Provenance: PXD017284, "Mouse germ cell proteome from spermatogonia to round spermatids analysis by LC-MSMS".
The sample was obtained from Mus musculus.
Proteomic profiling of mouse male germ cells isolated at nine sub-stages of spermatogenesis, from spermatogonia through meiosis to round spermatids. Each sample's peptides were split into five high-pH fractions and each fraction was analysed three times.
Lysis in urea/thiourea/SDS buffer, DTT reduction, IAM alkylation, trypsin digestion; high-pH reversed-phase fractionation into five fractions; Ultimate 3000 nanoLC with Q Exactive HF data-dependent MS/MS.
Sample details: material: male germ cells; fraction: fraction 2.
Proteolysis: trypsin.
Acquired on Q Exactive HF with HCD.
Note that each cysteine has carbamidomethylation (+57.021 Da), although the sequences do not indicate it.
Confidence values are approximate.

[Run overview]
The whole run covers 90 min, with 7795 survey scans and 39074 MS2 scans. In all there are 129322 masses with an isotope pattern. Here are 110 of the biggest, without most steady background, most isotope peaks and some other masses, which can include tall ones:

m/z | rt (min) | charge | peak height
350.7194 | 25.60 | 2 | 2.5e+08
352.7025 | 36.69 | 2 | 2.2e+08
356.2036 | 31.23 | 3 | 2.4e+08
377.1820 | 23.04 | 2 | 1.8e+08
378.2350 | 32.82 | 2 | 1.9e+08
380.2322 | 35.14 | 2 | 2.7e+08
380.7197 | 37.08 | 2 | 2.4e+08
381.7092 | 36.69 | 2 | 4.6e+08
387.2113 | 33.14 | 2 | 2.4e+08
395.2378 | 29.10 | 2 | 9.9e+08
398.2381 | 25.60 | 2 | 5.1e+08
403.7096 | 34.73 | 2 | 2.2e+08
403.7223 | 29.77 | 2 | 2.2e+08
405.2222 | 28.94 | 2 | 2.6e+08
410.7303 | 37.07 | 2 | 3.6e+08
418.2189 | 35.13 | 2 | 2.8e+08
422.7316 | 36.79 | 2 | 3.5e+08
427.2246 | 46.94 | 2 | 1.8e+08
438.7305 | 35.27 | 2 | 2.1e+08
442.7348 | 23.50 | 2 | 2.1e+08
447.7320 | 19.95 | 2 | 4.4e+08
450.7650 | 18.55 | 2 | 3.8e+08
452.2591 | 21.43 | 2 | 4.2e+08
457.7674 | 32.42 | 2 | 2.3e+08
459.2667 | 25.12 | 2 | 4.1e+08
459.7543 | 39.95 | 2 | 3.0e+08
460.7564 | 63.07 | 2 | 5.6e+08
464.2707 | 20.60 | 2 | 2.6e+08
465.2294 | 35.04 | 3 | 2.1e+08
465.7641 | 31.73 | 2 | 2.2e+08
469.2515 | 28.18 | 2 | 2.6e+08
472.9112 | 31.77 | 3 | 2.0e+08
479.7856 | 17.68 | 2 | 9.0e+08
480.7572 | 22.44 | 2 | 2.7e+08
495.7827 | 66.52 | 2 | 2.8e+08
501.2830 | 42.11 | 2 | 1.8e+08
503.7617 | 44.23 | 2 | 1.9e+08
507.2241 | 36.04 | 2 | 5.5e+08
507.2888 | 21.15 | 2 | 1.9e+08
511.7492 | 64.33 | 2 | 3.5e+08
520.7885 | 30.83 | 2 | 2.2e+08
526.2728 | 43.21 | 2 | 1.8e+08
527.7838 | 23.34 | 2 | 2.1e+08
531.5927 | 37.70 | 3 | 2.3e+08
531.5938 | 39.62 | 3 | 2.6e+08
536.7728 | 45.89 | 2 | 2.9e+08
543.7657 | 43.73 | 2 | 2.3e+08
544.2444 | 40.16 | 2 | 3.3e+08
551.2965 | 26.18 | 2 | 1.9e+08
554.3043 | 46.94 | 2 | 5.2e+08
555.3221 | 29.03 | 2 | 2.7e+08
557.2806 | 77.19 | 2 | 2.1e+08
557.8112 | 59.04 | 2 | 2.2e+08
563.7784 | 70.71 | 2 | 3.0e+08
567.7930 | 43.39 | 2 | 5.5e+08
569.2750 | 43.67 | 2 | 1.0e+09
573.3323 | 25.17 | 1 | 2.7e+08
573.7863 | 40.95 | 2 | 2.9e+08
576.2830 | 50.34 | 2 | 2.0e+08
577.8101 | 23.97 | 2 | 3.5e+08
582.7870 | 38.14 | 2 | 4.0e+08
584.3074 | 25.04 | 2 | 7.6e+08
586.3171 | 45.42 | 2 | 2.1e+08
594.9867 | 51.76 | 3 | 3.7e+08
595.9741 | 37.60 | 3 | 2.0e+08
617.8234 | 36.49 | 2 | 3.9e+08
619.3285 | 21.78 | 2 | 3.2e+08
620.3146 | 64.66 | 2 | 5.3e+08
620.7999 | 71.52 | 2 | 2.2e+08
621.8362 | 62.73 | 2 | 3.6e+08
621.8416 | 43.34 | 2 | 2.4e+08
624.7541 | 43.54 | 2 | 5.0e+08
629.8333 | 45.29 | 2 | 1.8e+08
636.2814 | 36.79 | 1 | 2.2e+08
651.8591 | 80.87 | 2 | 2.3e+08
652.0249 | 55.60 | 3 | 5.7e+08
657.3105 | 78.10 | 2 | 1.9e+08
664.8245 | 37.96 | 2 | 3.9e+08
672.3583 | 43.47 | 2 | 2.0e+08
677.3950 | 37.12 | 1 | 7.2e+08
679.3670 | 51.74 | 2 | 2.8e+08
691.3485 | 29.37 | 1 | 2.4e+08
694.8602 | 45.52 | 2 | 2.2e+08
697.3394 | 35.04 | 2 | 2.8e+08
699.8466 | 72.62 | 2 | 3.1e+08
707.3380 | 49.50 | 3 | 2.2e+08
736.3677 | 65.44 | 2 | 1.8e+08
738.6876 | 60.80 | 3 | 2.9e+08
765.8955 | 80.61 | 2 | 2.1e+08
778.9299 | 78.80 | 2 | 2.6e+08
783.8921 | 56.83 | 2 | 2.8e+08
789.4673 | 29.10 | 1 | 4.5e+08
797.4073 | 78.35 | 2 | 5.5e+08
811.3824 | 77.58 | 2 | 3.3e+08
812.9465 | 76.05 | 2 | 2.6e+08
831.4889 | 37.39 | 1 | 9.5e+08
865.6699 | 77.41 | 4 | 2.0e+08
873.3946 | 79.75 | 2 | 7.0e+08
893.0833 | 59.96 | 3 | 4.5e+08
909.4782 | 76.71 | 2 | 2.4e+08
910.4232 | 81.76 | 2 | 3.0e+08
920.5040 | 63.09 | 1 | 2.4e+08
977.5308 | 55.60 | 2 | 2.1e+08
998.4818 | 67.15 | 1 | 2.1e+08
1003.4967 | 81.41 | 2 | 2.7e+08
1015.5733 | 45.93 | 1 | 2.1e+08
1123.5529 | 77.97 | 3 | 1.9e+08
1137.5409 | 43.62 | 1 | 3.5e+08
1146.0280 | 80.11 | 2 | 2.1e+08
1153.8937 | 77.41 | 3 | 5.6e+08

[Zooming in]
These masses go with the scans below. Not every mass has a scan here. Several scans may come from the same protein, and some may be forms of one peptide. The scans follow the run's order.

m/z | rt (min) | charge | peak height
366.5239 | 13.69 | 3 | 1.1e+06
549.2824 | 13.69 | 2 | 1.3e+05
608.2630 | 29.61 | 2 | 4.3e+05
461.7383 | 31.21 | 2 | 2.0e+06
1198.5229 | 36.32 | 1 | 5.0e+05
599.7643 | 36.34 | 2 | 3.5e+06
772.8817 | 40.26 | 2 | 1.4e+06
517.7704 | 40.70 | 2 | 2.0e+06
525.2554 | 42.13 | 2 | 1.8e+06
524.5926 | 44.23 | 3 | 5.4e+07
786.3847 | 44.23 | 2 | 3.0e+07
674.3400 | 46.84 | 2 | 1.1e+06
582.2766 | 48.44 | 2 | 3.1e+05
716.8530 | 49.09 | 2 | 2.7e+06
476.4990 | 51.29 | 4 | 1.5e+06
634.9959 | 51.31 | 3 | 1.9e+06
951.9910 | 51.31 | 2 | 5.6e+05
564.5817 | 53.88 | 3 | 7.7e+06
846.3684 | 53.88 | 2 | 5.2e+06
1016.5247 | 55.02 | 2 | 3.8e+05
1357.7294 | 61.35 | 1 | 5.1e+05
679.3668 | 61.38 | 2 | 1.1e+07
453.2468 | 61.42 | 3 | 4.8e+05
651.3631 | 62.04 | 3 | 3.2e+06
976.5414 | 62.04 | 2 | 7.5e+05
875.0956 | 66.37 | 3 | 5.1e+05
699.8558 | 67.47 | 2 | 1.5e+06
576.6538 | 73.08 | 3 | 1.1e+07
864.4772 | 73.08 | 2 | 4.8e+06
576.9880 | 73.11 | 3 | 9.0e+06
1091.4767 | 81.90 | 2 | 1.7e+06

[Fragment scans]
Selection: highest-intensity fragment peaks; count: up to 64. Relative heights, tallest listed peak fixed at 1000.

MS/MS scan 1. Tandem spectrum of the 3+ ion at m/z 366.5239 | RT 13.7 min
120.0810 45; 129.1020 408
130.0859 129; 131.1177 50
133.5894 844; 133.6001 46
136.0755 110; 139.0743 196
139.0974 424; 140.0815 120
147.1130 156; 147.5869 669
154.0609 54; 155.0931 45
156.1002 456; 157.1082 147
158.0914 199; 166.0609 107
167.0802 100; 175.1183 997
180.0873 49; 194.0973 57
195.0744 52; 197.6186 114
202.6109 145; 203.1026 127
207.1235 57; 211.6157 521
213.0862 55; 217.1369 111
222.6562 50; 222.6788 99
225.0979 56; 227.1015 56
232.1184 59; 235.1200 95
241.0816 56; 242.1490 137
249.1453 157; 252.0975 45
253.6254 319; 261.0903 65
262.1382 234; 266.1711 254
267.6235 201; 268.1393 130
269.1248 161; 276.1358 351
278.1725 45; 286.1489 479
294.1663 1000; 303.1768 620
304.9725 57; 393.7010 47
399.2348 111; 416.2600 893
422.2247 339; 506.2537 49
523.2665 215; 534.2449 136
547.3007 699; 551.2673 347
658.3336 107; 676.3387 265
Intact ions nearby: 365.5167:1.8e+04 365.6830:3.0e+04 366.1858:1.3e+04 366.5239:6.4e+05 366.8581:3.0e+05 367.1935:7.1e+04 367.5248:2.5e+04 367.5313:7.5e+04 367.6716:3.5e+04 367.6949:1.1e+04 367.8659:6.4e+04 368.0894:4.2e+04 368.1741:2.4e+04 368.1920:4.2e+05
Ranked matches: {"RHQEMLQR": "very high"}
Assigned peaks: 139.0743 b(2)-NH3 2+; 147.5869 b(2) 2+; 157.1082 y(1)-H2O; 158.0914 y(1)-NH3; 175.1183 y(1); 202.6109 b(3)-H2O 2+; 203.1026 b(3)-NH3 2+; 211.6157 b(3) 2+; 242.1490 internal-LQ; 261.0903 internal-EM; 266.1711 a(2); 267.6235 b(4)-NH3 2+; 276.1358 b(4) 2+; 286.1489 y(2)-NH3; 294.1663 b(2); 303.1768 y(2); 393.7010 y(6)-H2O 2+; 399.2348 y(3)-NH3; 416.2600 y(3); 422.2247 b(3); 534.2449 b(4)-NH3; 547.3007 y(4); 551.2673 b(4); 658.3336 y(5)-H2O; 676.3387 y(5)

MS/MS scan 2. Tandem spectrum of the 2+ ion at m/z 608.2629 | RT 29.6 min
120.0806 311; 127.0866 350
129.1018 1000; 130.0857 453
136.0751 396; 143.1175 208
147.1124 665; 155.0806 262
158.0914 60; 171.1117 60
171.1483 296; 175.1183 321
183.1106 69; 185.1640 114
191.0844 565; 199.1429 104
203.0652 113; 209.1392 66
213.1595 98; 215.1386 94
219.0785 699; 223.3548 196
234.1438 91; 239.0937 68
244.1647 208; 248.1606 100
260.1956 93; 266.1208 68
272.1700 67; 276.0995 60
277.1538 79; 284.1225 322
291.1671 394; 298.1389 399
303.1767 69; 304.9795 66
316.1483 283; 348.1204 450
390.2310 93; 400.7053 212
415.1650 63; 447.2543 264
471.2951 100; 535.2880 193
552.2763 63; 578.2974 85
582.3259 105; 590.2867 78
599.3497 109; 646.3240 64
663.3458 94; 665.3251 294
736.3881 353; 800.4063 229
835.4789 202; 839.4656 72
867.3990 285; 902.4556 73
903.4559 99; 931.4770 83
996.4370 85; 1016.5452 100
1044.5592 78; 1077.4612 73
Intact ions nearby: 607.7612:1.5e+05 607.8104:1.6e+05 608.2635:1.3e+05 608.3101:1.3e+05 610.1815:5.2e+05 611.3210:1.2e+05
Ranked matches: {"M(ox)AEMASMGVGSK isolated at M+1": "very high"}
Assigned peaks: 129.1018 y(1)-H2O; 130.0857 y(1)-NH3; 147.1124 y(1); 155.0806 b(2)-CH4SO; 191.0844 a(2); 219.0785 b(2); 234.1438 y(2); 276.0995 internal-SMG; 284.1225 b(3)-CH4SO; 291.1671 y(3); 348.1204 b(3); 390.2310 y(4); 415.1650 b(4)-CH4SO; 447.2543 y(5); 578.2974 y(6); 665.3251 y(7); 867.3990 y(9); 996.4370 y(10)

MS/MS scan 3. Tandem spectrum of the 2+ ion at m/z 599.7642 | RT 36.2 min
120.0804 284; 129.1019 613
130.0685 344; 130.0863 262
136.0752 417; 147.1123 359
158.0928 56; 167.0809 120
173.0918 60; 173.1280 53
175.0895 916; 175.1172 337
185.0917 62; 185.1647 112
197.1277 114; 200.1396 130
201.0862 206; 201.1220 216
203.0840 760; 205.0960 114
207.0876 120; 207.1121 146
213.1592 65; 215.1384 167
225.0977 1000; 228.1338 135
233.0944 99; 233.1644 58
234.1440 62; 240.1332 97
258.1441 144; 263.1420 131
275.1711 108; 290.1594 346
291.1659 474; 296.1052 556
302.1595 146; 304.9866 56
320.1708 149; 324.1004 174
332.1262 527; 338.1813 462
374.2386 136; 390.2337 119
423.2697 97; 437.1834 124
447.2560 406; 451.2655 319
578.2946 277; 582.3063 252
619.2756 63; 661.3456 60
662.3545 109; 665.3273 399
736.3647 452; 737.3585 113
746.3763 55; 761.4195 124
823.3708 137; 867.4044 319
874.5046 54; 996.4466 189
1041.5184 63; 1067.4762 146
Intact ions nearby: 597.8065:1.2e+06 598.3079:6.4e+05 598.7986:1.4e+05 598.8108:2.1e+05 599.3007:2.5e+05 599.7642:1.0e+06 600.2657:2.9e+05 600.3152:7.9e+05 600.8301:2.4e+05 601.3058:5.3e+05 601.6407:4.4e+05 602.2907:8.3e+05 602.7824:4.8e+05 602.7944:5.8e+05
Ranked matches: {"MAEMASMGVGSK": "very high"}
Assigned peaks: 129.1019 y(1)-H2O; 130.0863 y(1)-NH3; 147.1123 y(1); 175.0895 a(2); 203.0840 b(2); 234.1440 y(2); 291.1659 y(3); 332.1262 b(3); 390.2337 y(4); 447.2560 y(5); 578.2946 y(6); 665.3273 y(7); 736.3647 y(8); 867.4044 y(9); 996.4466 y(10); 1067.4762 y(11)

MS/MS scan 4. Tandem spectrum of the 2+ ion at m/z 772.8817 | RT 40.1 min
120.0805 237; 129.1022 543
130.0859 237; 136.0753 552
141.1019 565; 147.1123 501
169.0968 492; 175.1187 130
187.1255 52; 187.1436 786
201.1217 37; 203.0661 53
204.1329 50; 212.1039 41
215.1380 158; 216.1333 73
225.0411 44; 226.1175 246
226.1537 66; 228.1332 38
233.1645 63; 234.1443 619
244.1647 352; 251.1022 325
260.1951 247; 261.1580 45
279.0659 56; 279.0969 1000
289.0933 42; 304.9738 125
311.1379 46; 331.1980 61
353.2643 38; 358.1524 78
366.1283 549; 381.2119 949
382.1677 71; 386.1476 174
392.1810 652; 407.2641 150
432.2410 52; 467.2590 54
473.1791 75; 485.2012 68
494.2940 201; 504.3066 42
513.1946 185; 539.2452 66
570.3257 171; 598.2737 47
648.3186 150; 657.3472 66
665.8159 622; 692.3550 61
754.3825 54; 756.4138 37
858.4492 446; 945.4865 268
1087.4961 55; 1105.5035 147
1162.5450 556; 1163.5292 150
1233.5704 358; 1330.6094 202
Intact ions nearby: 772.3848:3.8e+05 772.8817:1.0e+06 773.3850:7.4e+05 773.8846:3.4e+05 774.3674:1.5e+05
Ranked matches: {"TLPAGCSPLSETSPK": "very high"}
Assigned peaks: 129.1022 y(1)-H2O; 130.0859 y(1)-NH3; 141.1019 internal-PA-CO; 147.1123 y(1); 169.0968 internal-PA; 187.1436 a(2); 201.1217 internal-LS; 215.1380 b(2); 226.1175 internal-PAG; 226.1537 y(2)-H2O; 244.1647 y(2); 289.0933 internal-AGC; 331.1980 y(3); 381.2119 y(7) 2+; 386.1476 internal-PAGC; 432.2410 y(4); 473.1791 internal-PAGCS; 648.3186 y(6); 665.8159 y(13) 2+; 858.4492 y(8); 945.4865 y(9); 1087.4961 y(10)-H2O; 1105.5035 y(10); 1162.5450 y(11); 1233.5704 y(12); 1330.6094 y(13)

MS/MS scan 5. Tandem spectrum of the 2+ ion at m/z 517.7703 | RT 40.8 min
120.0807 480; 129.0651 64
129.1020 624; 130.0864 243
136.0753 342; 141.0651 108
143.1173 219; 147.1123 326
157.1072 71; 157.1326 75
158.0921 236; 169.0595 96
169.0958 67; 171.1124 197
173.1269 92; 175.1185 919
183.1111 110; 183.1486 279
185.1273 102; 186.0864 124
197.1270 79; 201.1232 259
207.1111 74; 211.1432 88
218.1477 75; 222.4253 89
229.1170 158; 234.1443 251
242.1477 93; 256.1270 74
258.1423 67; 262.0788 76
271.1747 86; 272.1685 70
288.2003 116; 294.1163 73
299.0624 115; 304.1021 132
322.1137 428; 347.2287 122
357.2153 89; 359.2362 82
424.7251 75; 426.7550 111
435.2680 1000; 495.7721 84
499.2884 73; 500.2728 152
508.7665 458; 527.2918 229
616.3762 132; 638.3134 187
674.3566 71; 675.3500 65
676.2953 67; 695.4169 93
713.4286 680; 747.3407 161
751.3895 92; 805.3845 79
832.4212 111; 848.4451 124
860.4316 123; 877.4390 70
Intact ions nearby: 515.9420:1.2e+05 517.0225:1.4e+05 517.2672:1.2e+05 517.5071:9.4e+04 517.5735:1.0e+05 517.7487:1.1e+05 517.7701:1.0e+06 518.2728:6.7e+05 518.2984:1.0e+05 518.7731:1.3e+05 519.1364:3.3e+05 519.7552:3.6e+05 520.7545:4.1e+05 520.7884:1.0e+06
Ranked matches: none found

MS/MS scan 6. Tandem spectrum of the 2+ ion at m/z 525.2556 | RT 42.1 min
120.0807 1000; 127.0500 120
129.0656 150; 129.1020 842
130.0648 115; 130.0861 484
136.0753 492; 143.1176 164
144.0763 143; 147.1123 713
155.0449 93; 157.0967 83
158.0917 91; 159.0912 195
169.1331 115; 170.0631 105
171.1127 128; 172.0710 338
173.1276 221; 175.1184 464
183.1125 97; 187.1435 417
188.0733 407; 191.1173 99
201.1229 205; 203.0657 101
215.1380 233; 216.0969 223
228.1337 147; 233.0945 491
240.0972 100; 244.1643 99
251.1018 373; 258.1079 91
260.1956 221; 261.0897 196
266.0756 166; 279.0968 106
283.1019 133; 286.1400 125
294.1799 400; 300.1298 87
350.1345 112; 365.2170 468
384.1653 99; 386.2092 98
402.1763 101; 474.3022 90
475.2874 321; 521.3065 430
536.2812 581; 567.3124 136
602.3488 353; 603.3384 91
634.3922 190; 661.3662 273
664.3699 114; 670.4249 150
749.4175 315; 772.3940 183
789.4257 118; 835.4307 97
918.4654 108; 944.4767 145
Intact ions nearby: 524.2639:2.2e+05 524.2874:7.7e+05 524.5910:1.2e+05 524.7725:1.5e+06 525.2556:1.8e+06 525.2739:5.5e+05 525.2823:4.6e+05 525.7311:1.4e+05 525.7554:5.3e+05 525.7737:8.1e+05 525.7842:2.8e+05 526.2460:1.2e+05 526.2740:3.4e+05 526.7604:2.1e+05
Ranked matches: {"MEQWSQLK": "very high"}
Assigned peaks: 129.1020 y(1)-H2O; 130.0861 y(1)-NH3; 147.1123 y(1); 159.0912 immonium W; 233.0945 a(2); 260.1956 y(2); 261.0897 b(2); 384.1653 internal-QWS-H2O; 386.2092 y(6)-H2O 2+; 402.1763 internal-QWS; 475.2874 y(4); 661.3662 y(5); 772.3940 y(6)-NH3; 789.4257 y(6); 918.4654 y(7)

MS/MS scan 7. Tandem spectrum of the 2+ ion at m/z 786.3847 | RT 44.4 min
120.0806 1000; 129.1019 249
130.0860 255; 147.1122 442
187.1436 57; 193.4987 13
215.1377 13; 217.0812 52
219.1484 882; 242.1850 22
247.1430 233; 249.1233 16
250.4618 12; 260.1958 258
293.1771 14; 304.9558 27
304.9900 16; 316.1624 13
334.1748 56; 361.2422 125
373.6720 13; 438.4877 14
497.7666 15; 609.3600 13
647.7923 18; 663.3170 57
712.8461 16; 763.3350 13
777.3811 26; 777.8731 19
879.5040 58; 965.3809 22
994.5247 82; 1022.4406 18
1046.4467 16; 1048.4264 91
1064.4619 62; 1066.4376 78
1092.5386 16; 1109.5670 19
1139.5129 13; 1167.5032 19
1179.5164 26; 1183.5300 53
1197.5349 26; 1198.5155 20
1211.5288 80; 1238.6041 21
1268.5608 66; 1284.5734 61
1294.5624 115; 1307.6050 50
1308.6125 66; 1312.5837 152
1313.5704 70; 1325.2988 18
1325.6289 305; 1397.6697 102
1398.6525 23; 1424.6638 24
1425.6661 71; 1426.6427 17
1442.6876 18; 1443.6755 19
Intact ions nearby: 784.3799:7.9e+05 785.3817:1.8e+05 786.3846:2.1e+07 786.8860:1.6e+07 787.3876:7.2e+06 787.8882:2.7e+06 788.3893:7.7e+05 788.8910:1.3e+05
Ranked matches: {"FVSEDDRNTFTLK": "very high"}
Assigned peaks: 120.0806 immonium F; 129.1019 y(1)-H2O; 130.0860 y(1)-NH3; 147.1122 y(1); 187.1436 internal-TL-CO; 215.1377 internal-TL; 217.0812 internal-SE; 219.1484 a(2); 242.1850 y(2)-H2O; 247.1430 b(2); 249.1233 internal-TF; 260.1958 y(2); 316.1624 b(3)-H2O; 334.1748 b(3); 361.2422 y(3); 497.7666 y(8) 2+; 609.3600 y(5); 647.7923 b(11)-H2O 2+; 663.3170 y(11) 2+; 712.8461 y(12) 2+; 777.3811 prec-H2O 2+; 777.8731 prec-NH3 2+; 879.5040 y(7); 994.5247 y(8); 1046.4467 b(9)-H2O; 1064.4619 b(9); 1092.5386 y(9)-NH3; 1109.5670 y(9); 1183.5300 a(10); 1211.5288 b(10); 1238.6041 y(10); 1284.5734 a(11); 1294.5624 b(11)-H2O; 1307.6050 y(11)-H2O; 1308.6125 y(11)-NH3; 1312.5837 b(11); 1325.6289 y(11); 1397.6697 a(12); 1425.6661 b(12)

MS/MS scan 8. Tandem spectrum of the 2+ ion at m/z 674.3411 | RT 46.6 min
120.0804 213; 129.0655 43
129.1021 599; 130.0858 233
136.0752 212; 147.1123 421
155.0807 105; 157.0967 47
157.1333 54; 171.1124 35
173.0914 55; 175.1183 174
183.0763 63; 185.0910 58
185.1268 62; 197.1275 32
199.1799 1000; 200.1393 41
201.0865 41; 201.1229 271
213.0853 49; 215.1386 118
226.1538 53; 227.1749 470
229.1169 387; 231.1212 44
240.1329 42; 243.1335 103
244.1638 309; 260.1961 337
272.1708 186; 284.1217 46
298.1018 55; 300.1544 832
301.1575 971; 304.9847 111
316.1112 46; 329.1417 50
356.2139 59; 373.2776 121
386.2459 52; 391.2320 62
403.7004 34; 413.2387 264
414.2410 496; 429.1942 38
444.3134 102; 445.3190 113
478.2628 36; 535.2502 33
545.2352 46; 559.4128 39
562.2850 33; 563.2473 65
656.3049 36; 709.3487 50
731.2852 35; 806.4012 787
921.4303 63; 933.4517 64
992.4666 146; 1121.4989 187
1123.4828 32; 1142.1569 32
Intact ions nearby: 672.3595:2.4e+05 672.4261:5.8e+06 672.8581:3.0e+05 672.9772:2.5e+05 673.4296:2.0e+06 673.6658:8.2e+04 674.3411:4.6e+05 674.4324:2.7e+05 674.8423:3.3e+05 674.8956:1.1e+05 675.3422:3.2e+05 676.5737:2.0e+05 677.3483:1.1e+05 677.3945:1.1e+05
Ranked matches: {"LLEADPSGSSFPK": "very high"}
Assigned peaks: 120.0804 immonium F; 129.1021 y(1)-H2O; 130.0858 y(1)-NH3; 147.1123 y(1); 199.1799 a(2); 226.1538 y(2)-H2O; 227.1749 b(2); 244.1638 y(2); 284.1217 internal-ADP; 298.1018 internal-EAD-H2O; 316.1112 internal-EAD; 329.1417 internal-PSGS; 356.2139 b(3); 391.2320 y(3); 403.7004 y(8) 2+; 429.1942 internal-LEAD; 478.2628 y(4); 563.2473 internal-PSGSSF; 709.3487 y(7); 806.4012 y(8); 921.4303 y(9); 992.4666 y(10); 1121.4989 y(11)

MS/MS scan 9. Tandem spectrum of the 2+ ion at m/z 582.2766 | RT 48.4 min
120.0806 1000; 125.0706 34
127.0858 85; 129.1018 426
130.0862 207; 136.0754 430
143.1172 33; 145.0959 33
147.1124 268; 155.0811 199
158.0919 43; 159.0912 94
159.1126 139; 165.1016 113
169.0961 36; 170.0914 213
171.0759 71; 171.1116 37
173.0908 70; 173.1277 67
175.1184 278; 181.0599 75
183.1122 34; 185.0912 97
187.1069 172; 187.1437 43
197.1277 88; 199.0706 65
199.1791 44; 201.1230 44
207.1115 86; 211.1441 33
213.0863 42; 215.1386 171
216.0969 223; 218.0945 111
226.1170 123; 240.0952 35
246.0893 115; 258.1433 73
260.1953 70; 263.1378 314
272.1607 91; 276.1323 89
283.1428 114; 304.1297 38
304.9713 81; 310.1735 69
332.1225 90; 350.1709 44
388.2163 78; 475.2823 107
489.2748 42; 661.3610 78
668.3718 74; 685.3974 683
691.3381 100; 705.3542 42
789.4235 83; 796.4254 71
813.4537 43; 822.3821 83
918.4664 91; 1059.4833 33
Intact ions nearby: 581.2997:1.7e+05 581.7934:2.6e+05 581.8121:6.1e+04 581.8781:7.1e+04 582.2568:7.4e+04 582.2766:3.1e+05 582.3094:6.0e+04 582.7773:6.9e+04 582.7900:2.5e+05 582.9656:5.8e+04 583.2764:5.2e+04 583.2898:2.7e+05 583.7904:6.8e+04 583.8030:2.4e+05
Against scan 6, this peptide measures about 114.04 Da heavier. The peaks in common include scan 6's y(1), y(2), y(4), y(5), y(6) and y(7).
Ranked matches: {"NMEQWSQLK": "very high"}
Assigned peaks: 129.1018 y(1)-H2O; 130.0862 y(1)-NH3; 147.1124 y(1); 159.0912 immonium W; 218.0945 a(2); 246.0893 b(2); 260.1953 y(2); 475.2823 y(4); 661.3610 y(5); 789.4235 y(6); 918.4664 y(7)

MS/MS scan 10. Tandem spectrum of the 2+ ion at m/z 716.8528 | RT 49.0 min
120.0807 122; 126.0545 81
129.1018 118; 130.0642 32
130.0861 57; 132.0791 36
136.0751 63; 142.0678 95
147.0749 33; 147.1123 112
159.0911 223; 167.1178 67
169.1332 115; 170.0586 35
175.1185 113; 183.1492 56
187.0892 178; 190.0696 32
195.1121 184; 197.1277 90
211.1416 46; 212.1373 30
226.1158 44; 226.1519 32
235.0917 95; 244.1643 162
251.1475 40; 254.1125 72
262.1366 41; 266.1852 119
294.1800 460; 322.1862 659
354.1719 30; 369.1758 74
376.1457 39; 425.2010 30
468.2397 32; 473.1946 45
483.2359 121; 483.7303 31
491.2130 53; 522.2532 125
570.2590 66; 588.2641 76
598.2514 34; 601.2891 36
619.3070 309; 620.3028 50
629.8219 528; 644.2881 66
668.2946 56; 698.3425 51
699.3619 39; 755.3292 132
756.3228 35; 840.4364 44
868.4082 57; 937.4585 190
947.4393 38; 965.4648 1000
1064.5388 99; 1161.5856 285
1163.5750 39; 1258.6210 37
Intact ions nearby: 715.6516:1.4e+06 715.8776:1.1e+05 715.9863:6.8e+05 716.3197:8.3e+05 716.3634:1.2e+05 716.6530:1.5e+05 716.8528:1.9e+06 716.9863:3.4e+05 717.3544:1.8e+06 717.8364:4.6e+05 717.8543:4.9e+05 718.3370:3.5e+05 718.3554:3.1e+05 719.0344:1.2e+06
Ranked matches: {"SSPPVPLSGSSDFR": "very high"}
Assigned peaks: 120.0807 immonium F; 147.0749 a(2); 167.1178 internal-PP-CO; 169.1332 internal-PV-CO; 175.1185 y(1); 183.1492 internal-PL-CO; 195.1121 internal-PP; 197.1277 internal-PV; 211.1416 internal-PL; 254.1125 b(3)-H2O; 294.1800 internal-PPV; 322.1862 y(2); 369.1758 b(4); 468.2397 b(5); 483.2359 y(9) 2+; 629.8219 y(12) 2+; 668.2946 y(6); 755.3292 y(7); 868.4082 y(8); 965.4648 y(9); 1064.5388 y(10); 1161.5856 y(11)

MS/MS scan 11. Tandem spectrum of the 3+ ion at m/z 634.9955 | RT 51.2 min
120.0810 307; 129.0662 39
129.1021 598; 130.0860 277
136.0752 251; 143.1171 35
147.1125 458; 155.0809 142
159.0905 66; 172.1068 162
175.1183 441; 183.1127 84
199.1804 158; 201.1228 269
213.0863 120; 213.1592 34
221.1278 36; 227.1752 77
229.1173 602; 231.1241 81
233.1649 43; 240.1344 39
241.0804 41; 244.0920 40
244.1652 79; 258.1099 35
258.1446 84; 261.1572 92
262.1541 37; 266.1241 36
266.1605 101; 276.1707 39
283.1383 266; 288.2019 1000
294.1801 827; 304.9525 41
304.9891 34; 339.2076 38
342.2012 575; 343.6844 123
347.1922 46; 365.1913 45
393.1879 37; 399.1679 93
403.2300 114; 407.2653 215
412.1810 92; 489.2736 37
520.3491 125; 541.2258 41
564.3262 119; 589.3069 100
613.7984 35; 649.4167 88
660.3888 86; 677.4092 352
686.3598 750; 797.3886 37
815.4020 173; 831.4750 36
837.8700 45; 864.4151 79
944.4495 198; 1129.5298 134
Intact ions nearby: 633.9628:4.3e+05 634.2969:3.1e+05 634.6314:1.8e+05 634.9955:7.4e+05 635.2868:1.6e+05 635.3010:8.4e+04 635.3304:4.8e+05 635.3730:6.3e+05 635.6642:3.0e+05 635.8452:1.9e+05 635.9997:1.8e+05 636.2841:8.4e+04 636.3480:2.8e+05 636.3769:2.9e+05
Ranked matches: {"KHQVALPGQEEPWDIR": "very high"}
Assigned peaks: 159.0905 immonium W; 175.1183 y(1); 266.1605 b(2); 283.1383 internal-PGQ; 288.2019 y(2); 339.2076 b(6) 2+; 343.6844 y(5) 2+; 365.1913 internal-HQV; 399.1679 internal-PWD; 403.2300 y(3); 412.1810 internal-PGQE; 541.2258 internal-PGQEE; 564.3262 b(5); 589.3069 y(4); 613.7984 y(10) 2+; 649.4167 a(6); 660.3888 b(6)-NH3; 677.4092 b(6); 686.3598 y(5); 797.3886 y(6)-H2O; 815.4020 y(6); 831.4750 b(8); 944.4495 y(7); 1129.5298 y(9)

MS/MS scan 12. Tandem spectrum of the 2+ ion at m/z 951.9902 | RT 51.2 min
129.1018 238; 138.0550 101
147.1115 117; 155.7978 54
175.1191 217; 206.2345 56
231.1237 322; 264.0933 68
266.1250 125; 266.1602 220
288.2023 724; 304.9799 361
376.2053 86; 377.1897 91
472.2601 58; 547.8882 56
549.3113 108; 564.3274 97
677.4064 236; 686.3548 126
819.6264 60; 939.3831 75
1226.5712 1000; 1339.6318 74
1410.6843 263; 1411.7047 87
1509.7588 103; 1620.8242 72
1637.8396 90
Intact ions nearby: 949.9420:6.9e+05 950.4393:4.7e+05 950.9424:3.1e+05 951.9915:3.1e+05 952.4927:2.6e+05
The same neutral mass as scan 11, at another charge and at about the same time. Recurring here: scan 11's b(2), b(5), b(6), y(1), y(2) and y(5).
Ranked matches: {"KHQVALPGQEEPWDIR": "very high"}
Assigned peaks: 175.1191 y(1); 266.1250 internal-HQ; 266.1602 b(2); 288.2023 y(2); 376.2053 b(3)-H2O; 377.1897 b(3)-NH3; 564.3274 b(5); 677.4064 b(6); 686.3548 y(5); 1226.5712 y(10); 1410.6843 y(12); 1509.7588 y(13); 1620.8242 y(14)-NH3; 1637.8396 y(14)

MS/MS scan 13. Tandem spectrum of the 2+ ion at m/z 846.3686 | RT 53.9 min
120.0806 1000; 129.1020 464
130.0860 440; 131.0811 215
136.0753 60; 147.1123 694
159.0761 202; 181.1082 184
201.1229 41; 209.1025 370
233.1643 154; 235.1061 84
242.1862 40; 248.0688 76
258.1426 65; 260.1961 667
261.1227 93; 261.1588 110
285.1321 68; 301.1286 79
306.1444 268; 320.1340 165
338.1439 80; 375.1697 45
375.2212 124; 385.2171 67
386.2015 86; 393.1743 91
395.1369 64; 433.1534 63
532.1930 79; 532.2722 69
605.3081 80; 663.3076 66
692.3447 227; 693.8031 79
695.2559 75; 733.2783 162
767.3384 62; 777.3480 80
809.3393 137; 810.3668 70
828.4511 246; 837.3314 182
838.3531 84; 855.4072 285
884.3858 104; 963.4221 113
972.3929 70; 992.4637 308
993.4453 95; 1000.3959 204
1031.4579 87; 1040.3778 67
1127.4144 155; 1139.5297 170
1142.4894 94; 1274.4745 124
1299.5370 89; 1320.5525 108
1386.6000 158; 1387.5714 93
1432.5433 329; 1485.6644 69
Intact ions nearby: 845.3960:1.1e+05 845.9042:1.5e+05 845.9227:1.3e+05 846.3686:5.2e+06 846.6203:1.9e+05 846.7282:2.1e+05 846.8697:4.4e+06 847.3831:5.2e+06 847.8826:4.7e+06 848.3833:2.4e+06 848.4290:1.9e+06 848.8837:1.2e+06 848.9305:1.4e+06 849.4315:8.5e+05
Ranked matches: {"SAFSCFHYSTEDIK": "very high"}
Assigned peaks: 120.0806 immonium F; 129.1020 y(1)-H2O; 130.0860 y(1)-NH3; 131.0811 a(2); 136.0753 immonium Y; 147.1123 y(1); 159.0761 b(2); 235.1061 internal-FS; 242.1862 y(2)-H2O; 248.0688 internal-SC; 260.1961 y(2); 285.1321 internal-FH; 301.1286 internal-HY; 306.1444 b(3); 375.1697 b(4)-H2O; 375.2212 y(3); 393.1743 b(4); 395.1369 internal-FSC; 433.1534 internal-STED; 532.1930 internal-SCFH; 605.3081 y(5); 692.3447 y(6); 693.8031 y(11) 2+; 767.3384 y(12) 2+; 809.3393 a(7); 837.3314 b(7); 855.4072 y(7); 992.4637 y(8); 1000.3959 b(8); 1139.5297 y(9); 1386.6000 y(11); 1432.5433 b(12)

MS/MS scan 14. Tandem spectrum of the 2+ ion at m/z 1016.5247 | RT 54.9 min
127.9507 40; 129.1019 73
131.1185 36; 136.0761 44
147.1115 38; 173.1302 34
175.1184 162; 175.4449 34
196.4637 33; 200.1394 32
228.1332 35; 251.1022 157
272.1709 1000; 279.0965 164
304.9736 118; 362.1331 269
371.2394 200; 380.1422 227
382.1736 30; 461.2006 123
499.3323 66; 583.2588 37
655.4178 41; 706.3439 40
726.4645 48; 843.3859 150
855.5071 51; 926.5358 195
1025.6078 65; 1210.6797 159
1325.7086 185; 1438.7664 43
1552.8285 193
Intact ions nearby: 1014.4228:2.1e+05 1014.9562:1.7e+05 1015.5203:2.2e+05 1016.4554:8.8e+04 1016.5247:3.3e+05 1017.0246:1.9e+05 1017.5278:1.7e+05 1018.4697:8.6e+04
Ranked matches: {"DYTVNLDGQVAEAGVKPVR isolated at M+1": "very high"}
Assigned peaks: 136.0761 immonium Y; 175.1184 y(1); 200.1394 internal-NL-CO; 228.1332 internal-NL; 251.1022 a(2); 279.0965 b(2); 362.1331 b(3)-H2O; 371.2394 y(3); 380.1422 b(3); 461.2006 b(4)-H2O; 499.3323 y(4); 655.4178 y(6); 706.3439 b(6); 726.4645 y(7); 855.5071 y(8); 926.5358 y(9); 1025.6078 y(10); 1210.6797 y(12); 1325.7086 y(13); 1552.8285 y(15)

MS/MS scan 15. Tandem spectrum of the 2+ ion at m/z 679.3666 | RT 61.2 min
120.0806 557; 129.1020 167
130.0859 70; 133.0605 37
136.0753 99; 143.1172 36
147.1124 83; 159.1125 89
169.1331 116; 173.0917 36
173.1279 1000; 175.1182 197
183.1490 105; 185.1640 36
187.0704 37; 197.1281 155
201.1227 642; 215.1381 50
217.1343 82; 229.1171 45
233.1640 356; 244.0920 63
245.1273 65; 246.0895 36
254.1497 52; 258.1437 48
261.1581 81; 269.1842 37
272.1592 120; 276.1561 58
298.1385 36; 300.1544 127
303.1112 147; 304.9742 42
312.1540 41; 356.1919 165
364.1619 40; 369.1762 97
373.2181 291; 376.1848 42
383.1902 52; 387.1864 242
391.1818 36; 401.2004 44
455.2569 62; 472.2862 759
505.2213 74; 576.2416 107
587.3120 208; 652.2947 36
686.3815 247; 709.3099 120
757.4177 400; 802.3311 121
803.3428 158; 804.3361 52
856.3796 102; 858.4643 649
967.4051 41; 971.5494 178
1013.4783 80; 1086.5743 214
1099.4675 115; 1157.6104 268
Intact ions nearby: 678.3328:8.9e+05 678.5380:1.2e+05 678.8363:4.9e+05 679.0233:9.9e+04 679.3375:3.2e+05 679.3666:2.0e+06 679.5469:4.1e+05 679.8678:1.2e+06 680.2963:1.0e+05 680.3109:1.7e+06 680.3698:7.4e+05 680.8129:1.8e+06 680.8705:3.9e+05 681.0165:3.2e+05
Ranked matches: {"SLADLTAVDVPTR": "very high"}
Assigned peaks: 169.1331 internal-VP-CO; 173.0917 internal-TA; 173.1279 a(2); 175.1182 y(1); 187.0704 internal-AD; 197.1281 internal-VP; 201.1227 b(2); 215.1381 internal-LT; 229.1171 internal-DL; 254.1497 b(3)-H2O; 272.1592 b(3); 300.1544 internal-LAD; 312.1540 internal-DVP; 356.1919 y(3)-NH3; 369.1762 b(4)-H2O; 373.2181 y(3); 387.1864 b(4); 401.2004 internal-ADLT; 455.2569 y(4)-NH3; 472.2862 y(4); 587.3120 y(5); 686.3815 y(6); 757.4177 y(7); 858.4643 y(8); 971.5494 y(9); 1086.5743 y(10); 1157.6104 y(11)

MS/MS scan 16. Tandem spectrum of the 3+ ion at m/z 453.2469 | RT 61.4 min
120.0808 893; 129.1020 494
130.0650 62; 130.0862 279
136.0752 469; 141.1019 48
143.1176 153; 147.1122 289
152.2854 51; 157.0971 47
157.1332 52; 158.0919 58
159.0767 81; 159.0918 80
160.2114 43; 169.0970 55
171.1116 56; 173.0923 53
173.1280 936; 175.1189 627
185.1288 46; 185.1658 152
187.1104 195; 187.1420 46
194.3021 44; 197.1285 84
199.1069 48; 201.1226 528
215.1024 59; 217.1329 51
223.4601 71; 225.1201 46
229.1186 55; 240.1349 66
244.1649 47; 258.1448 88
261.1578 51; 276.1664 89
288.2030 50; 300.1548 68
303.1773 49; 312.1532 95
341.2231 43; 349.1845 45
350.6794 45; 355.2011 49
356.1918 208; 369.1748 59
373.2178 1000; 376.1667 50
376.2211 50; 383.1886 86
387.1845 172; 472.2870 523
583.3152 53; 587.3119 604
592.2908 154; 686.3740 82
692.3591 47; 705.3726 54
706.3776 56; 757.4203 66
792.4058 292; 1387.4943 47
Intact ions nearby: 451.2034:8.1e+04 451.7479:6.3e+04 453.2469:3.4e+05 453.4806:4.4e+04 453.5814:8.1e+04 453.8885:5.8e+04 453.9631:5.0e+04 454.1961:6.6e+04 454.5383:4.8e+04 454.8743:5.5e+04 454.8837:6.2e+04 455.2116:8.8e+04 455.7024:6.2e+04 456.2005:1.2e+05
The same neutral mass as scan 15, at another charge and at about the same time. Recurring here: that scan's b(2), b(4), y(1), y(3), y(4), y(5), y(6) and y(7).
Ranked matches: {"SLADLTAVDVPTR": "very high"}
Assigned peaks: 143.1176 internal-AV-CO; 157.1332 internal-LA-CO; 158.0919 y(1)-NH3; 171.1116 internal-AV; 173.0923 internal-TA; 173.1280 a(2); 175.1189 y(1); 185.1288 internal-LA; 187.1104 y(3) 2+; 197.1285 internal-VP; 199.1069 internal-PT; 201.1226 b(2); 215.1024 internal-VD; 229.1186 internal-DL; 244.1649 a(3); 276.1664 y(2); 300.1548 internal-LAD; 312.1532 internal-DVP; 356.1918 y(3)-NH3; 369.1748 b(4)-H2O; 373.2178 y(3); 387.1845 b(4); 472.2870 y(4); 583.3152 b(6)-H2O; 587.3119 y(5); 686.3740 y(6); 757.4203 y(7)

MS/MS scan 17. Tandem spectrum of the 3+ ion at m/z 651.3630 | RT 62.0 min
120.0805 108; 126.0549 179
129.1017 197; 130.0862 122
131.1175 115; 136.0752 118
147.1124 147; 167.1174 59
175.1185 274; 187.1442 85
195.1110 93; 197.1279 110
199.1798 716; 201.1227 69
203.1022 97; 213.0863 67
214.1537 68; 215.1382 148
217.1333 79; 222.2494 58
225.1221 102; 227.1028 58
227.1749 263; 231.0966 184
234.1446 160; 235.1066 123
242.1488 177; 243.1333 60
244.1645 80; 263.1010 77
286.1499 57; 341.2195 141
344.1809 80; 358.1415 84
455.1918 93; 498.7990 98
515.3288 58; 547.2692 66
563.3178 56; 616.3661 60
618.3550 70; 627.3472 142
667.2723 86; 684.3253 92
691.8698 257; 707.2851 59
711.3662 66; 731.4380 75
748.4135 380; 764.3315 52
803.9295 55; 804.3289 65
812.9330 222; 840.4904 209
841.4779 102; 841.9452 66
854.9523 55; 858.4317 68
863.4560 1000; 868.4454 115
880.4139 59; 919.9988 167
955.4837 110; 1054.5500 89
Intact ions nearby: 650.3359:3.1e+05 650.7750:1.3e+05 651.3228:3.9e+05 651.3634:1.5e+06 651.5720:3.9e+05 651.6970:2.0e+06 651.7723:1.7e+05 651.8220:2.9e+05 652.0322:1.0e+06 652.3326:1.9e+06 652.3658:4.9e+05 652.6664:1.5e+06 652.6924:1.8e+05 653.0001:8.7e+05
Ranked matches: {"LLTELEQERPEVVLQR": "very high"}
Assigned peaks: 175.1185 y(1); 187.1442 internal-LT-CO; 197.1279 internal-LT-H2O; 199.1798 a(2); 203.1022 internal-TE-CO; 213.0863 internal-TE-H2O; 214.1537 internal-LQ-CO; 215.1382 internal-LT; 225.1221 internal-EL-H2O; 227.1028 internal-PE; 227.1749 b(2); 231.0966 internal-TE; 242.1488 internal-LQ; 243.1333 internal-EL; 286.1499 y(2)-NH3; 341.2195 internal-VLQ; 344.1809 internal-LTE; 498.7990 y(8) 2+; 515.3288 y(4); 563.3178 y(9) 2+; 627.3472 y(10) 2+; 691.8698 y(11) 2+; 748.4135 y(12) 2+; 803.9295 y(13)-H2O 2+; 812.9330 y(13) 2+; 840.4904 y(7); 863.4560 y(14) 2+; 919.9988 y(15) 2+

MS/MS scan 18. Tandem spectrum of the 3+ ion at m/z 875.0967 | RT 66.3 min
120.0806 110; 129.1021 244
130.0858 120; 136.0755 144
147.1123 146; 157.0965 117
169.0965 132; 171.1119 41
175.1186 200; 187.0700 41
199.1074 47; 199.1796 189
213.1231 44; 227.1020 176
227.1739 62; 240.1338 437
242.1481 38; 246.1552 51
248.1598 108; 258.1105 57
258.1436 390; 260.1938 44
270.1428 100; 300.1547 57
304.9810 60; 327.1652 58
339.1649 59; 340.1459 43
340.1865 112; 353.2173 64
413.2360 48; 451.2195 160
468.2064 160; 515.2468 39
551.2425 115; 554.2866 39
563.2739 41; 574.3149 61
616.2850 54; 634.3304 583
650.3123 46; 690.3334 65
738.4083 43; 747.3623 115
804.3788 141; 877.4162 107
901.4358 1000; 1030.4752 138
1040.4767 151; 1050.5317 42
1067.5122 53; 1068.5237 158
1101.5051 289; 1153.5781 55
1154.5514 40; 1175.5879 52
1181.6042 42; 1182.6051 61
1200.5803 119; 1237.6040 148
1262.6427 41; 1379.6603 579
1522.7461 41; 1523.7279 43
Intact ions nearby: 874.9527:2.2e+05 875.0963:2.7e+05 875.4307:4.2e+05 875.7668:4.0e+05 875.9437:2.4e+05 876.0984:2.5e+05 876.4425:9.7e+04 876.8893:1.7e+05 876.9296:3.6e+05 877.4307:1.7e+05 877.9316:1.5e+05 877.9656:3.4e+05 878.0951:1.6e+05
Ranked matches: {"(ac)-AEPATGVQLAGSGELVAEPGPSSTEAR": "high"}
Assigned peaks: 175.1186 y(1); 242.1481 internal-LAG; 246.1552 y(2); 270.1428 internal-PAT; 300.1547 internal-GEL; 327.1652 internal-PATG; 339.1649 internal-PGPS; 340.1459 b(3); 413.2360 internal-ELVA; 451.2195 y(9) 2+; 551.2425 b(6)-H2O; 554.2866 internal-PATGVQ; 563.2739 y(5); 650.3123 y(6); 747.3623 y(7); 804.3788 y(8); 901.4358 y(9); 1030.4752 y(10); 1101.5051 y(11); 1200.5803 y(12); 1522.7461 b(16)
Further peaks fit a co-eluting peptide: GVTLPELYQDPAYQR [z=2] - 157.0965 b(2); 258.1436 b(3); 634.3304 y(5); 877.4162 y(7); 1040.4767 y(8); 1379.6603 y(11)

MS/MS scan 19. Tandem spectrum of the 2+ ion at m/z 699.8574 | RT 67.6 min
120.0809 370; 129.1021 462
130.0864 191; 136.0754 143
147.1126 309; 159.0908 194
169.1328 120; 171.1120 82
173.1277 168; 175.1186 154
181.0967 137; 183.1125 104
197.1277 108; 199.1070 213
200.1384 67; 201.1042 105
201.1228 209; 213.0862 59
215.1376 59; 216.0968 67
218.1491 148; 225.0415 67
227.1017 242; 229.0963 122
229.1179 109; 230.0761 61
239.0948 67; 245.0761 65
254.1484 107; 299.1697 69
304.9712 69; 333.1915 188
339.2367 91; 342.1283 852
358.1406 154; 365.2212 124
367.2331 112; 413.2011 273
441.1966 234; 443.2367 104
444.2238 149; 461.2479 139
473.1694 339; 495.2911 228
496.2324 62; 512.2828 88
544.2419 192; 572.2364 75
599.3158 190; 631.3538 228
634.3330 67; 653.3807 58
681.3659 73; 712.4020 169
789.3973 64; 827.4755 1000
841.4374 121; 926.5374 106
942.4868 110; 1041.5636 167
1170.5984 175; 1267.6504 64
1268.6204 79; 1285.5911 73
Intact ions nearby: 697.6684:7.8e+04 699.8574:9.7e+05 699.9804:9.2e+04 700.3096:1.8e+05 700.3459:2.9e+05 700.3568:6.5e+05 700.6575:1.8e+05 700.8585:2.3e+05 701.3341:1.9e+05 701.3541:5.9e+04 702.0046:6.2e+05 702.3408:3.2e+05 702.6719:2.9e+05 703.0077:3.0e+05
Ranked matches: {"MPEDVPVGLQWK": "very high"}
Assigned peaks: 129.1021 y(1)-H2O; 130.0864 y(1)-NH3; 147.1126 y(1); 159.0908 immonium W; 201.1042 a(2); 229.0963 b(2); 254.1484 internal-PVG; 299.1697 internal-GLQ; 333.1915 y(2); 342.1283 internal-PED; 358.1406 b(3); 367.2331 internal-PVGL; 441.1966 internal-PEDV; 443.2367 y(3)-H2O; 444.2238 y(3)-NH3; 461.2479 y(3); 473.1694 b(4); 495.2911 internal-PVGLQ; 512.2828 y(9)-H2O 2+; 544.2419 a(5); 572.2364 b(5); 631.3538 y(5); 634.3330 y(11) 2+; 681.3659 internal-PVGLQW; 827.4755 y(7); 926.5374 y(8); 1041.5636 y(9); 1170.5984 y(10); 1267.6504 y(11)

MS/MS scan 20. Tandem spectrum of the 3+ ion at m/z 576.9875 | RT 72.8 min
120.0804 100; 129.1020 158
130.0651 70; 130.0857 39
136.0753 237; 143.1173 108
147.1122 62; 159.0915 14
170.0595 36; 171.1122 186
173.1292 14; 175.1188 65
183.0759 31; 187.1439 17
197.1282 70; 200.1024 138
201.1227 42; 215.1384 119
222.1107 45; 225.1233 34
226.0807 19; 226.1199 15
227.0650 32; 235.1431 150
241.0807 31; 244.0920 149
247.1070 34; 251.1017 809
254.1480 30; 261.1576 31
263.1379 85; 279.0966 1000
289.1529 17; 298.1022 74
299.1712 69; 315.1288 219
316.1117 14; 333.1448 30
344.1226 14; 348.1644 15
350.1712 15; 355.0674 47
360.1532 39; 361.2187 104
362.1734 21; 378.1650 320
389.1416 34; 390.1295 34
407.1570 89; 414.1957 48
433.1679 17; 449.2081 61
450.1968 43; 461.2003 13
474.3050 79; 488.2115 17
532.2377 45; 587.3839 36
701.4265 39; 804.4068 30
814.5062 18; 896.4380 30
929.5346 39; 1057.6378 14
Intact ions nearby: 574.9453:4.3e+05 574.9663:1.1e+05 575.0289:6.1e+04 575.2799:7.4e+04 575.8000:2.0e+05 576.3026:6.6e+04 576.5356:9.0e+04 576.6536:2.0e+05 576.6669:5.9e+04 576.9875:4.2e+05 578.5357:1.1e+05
Ranked matches: {"ELEEGLKDINLLSVR isolated at M+1": "high"}
Assigned peaks: 175.1188 y(1); 215.1384 a(2); 225.1233 b(2)-H2O; 361.2187 y(3); 449.2081 b(8)-NH3 2+; 474.3050 y(4); 587.3839 y(5); 701.4265 y(6); 814.5062 y(7); 896.4380 b(8)-H2O; 929.5346 y(8); 1057.6378 y(9)

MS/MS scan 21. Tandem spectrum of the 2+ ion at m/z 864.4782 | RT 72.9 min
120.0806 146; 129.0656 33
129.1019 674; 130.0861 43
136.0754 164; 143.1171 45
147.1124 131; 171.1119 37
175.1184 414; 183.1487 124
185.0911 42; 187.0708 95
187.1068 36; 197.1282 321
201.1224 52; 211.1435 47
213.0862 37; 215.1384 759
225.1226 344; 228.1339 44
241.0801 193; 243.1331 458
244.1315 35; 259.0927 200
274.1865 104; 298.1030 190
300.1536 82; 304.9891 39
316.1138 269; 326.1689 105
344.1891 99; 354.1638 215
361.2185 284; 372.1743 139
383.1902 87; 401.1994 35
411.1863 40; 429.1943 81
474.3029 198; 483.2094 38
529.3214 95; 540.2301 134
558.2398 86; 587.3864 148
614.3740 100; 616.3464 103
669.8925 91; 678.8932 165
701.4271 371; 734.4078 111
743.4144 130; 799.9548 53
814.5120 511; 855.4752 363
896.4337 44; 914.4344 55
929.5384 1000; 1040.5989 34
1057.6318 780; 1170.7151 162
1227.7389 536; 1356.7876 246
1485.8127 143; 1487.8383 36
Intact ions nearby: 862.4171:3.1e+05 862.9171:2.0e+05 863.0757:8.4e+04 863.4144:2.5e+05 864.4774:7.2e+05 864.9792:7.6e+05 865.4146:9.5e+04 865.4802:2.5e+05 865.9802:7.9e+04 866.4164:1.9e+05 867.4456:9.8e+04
Ranked matches: {"ELEEGLKDINLLSVR": "very high"}
Assigned peaks: 143.1171 internal-GL-CO; 171.1119 internal-GL; 175.1184 y(1); 187.0708 internal-EG; 187.1068 internal-SV; 201.1224 internal-LS; 215.1384 a(2); 225.1226 b(2)-H2O; 228.1339 internal-IN; 241.0801 internal-EE-H2O; 243.1331 b(2); 259.0927 internal-EE; 274.1865 y(2); 298.1030 internal-EEG-H2O; 300.1536 internal-EGL; 316.1138 internal-EEG; 344.1891 y(3)-NH3; 354.1638 b(3)-H2O; 361.2185 y(3); 372.1743 b(3); 429.1943 internal-LEEG; 474.3029 y(4); 483.2094 b(4)-H2O; 529.3214 y(9) 2+; 540.2301 b(5)-H2O; 558.2398 b(5); 587.3864 y(5); 614.3740 y(11) 2+; 669.8925 y(12)-H2O 2+; 678.8932 y(12) 2+; 701.4271 y(6); 734.4078 y(13)-H2O 2+; 743.4144 y(13) 2+; 799.9548 y(14) 2+; 814.5120 y(7); 855.4752 prec-H2O 2+; 896.4337 b(8)-H2O; 929.5384 y(8); 1040.5989 y(9)-NH3; 1057.6318 y(9); 1170.7151 y(10); 1227.7389 y(11); 1356.7876 y(12); 1485.8127 y(13)

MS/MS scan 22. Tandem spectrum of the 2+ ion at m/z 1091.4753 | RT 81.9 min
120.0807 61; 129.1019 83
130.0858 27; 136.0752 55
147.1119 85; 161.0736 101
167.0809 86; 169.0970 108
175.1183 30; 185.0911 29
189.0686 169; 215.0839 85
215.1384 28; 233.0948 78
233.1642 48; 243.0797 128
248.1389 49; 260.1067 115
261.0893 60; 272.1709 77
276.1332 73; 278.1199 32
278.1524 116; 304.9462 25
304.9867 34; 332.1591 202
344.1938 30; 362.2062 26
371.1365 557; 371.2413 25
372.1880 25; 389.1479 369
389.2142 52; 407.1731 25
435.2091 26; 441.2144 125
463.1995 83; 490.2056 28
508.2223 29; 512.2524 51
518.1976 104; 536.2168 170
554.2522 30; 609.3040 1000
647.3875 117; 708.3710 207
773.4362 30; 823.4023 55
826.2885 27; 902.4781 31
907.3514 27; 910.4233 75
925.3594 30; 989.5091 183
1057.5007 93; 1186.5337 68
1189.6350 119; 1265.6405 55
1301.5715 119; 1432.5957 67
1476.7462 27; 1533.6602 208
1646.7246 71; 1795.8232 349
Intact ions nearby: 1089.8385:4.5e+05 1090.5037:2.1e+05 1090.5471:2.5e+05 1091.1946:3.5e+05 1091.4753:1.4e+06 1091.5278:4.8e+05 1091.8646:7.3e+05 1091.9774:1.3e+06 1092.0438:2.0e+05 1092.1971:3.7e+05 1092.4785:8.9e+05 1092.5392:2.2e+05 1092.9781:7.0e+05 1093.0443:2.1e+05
Ranked matches: {"EMQFITMDEFSDVPAYMK": "very high"}
Assigned peaks: 120.0807 immonium F; 129.1019 y(1)-H2O; 130.0858 y(1)-NH3; 136.0752 immonium Y; 147.1119 y(1); 169.0970 internal-PA; 215.1384 internal-IT; 233.0948 a(2); 243.0797 b(2)-H2O; 248.1389 internal-QF-CO; 260.1067 internal-MQ; 261.0893 b(2); 276.1332 internal-QF; 278.1524 y(2); 332.1591 internal-PAY; 344.1938 internal-FIT-H2O; 362.2062 internal-FIT; 371.1365 b(3)-H2O; 389.1479 b(3); 389.2142 internal-QFI; 407.1731 internal-MQF; 441.2144 y(3); 463.1995 internal-PAYM; 508.2223 a(4); 512.2524 y(4); 518.1976 b(4)-H2O; 536.2168 b(4); 609.3040 y(5); 708.3710 y(6); 823.4023 y(7); 910.4233 y(8); 1057.5007 y(9); 1186.5337 y(10); 1301.5715 y(11); 1432.5957 y(12); 1533.6602 y(13); 1646.7246 y(14)

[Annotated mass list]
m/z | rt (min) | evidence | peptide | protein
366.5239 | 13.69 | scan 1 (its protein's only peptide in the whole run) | RHQEMLQR | Incenp (rests on one peptide)
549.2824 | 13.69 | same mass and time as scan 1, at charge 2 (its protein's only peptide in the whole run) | RHQEMLQR | Incenp (rests on one peptide)
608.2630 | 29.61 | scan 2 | M(ox)AEMASMGVGSK isolated at M+1 | Plekhg4
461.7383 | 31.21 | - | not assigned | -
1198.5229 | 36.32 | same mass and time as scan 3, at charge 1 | MAEMASMGVGSK | Plekhg4
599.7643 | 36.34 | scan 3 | MAEMASMGVGSK | Plekhg4
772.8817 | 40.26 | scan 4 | TLPAGCSPLSETSPK | Plekhg4
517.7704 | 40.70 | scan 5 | not assigned | -
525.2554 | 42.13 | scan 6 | MEQWSQLK | Sub1
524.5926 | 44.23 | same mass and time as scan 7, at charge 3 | FVSEDDRNTFTLK | Hspa4
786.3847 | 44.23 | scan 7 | FVSEDDRNTFTLK | Hspa4
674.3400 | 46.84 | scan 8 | LLEADPSGSSFPK | Plekhg4
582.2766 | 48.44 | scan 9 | NMEQWSQLK | Sub1
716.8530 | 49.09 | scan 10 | SSPPVPLSGSSDFR | Plekhg4
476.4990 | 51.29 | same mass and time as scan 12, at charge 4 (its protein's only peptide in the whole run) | KHQVALPGQEEPWDIR | Urm1 (rests on one peptide)
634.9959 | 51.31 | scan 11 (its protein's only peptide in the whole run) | KHQVALPGQEEPWDIR | Urm1 (rests on one peptide)
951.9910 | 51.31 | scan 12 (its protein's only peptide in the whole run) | KHQVALPGQEEPWDIR | Urm1 (rests on one peptide)
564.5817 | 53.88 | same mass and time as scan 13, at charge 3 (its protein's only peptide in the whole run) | SAFSCFHYSTEDIK | Chchd4 (rests on one peptide)
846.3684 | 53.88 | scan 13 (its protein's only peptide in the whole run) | SAFSCFHYSTEDIK | Chchd4 (rests on one peptide)
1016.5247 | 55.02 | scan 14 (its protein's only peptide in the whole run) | DYTVNLDGQVAEAGVKPVR isolated at M+1 | Med26 (rests on one peptide)
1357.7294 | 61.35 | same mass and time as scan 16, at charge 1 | SLADLTAVDVPTR | Ndufs3
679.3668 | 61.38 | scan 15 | SLADLTAVDVPTR | Ndufs3
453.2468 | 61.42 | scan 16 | SLADLTAVDVPTR | Ndufs3
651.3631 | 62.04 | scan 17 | LLTELEQERPEVVLQR | Plekhg4
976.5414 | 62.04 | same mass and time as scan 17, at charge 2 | LLTELEQERPEVVLQR | Plekhg4
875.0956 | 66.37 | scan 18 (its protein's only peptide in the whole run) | (ac)-AEPATGVQLAGSGELVAEPGPSSTEAR | Scml2 (rests on one peptide)
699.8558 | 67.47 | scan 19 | MPEDVPVGLQWK | Plekhg4
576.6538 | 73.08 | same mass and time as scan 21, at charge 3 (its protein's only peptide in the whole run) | ELEEGLKDINLLSVR | M1ap (rests on one peptide)
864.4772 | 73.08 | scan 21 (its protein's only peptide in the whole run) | ELEEGLKDINLLSVR | M1ap (rests on one peptide)
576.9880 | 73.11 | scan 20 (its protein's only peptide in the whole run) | ELEEGLKDINLLSVR isolated at M+1 | M1ap (rests on one peptide)
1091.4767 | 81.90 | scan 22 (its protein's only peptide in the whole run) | EMQFITMDEFSDVPAYMK | Ska1 (rests on one peptide)

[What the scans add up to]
- Scans 2, 3, 4, 8, 10, 17 and 19: 6 peptides of Pleckstrin homology domain containing, family G (with RhoGef domain) member 4 (Plekhg4, A0A1L1SU27). These scans cover residues 176-203, 315-326, 603-618, 744-757 and 1067-1078 of its 1217 residues.
- Scans 6 and 9: 2 peptides of Activated RNA polymerase II transcriptional coactivator p15 (Sub1, P11031). These scans cover residues 106-114 of its 127 residues.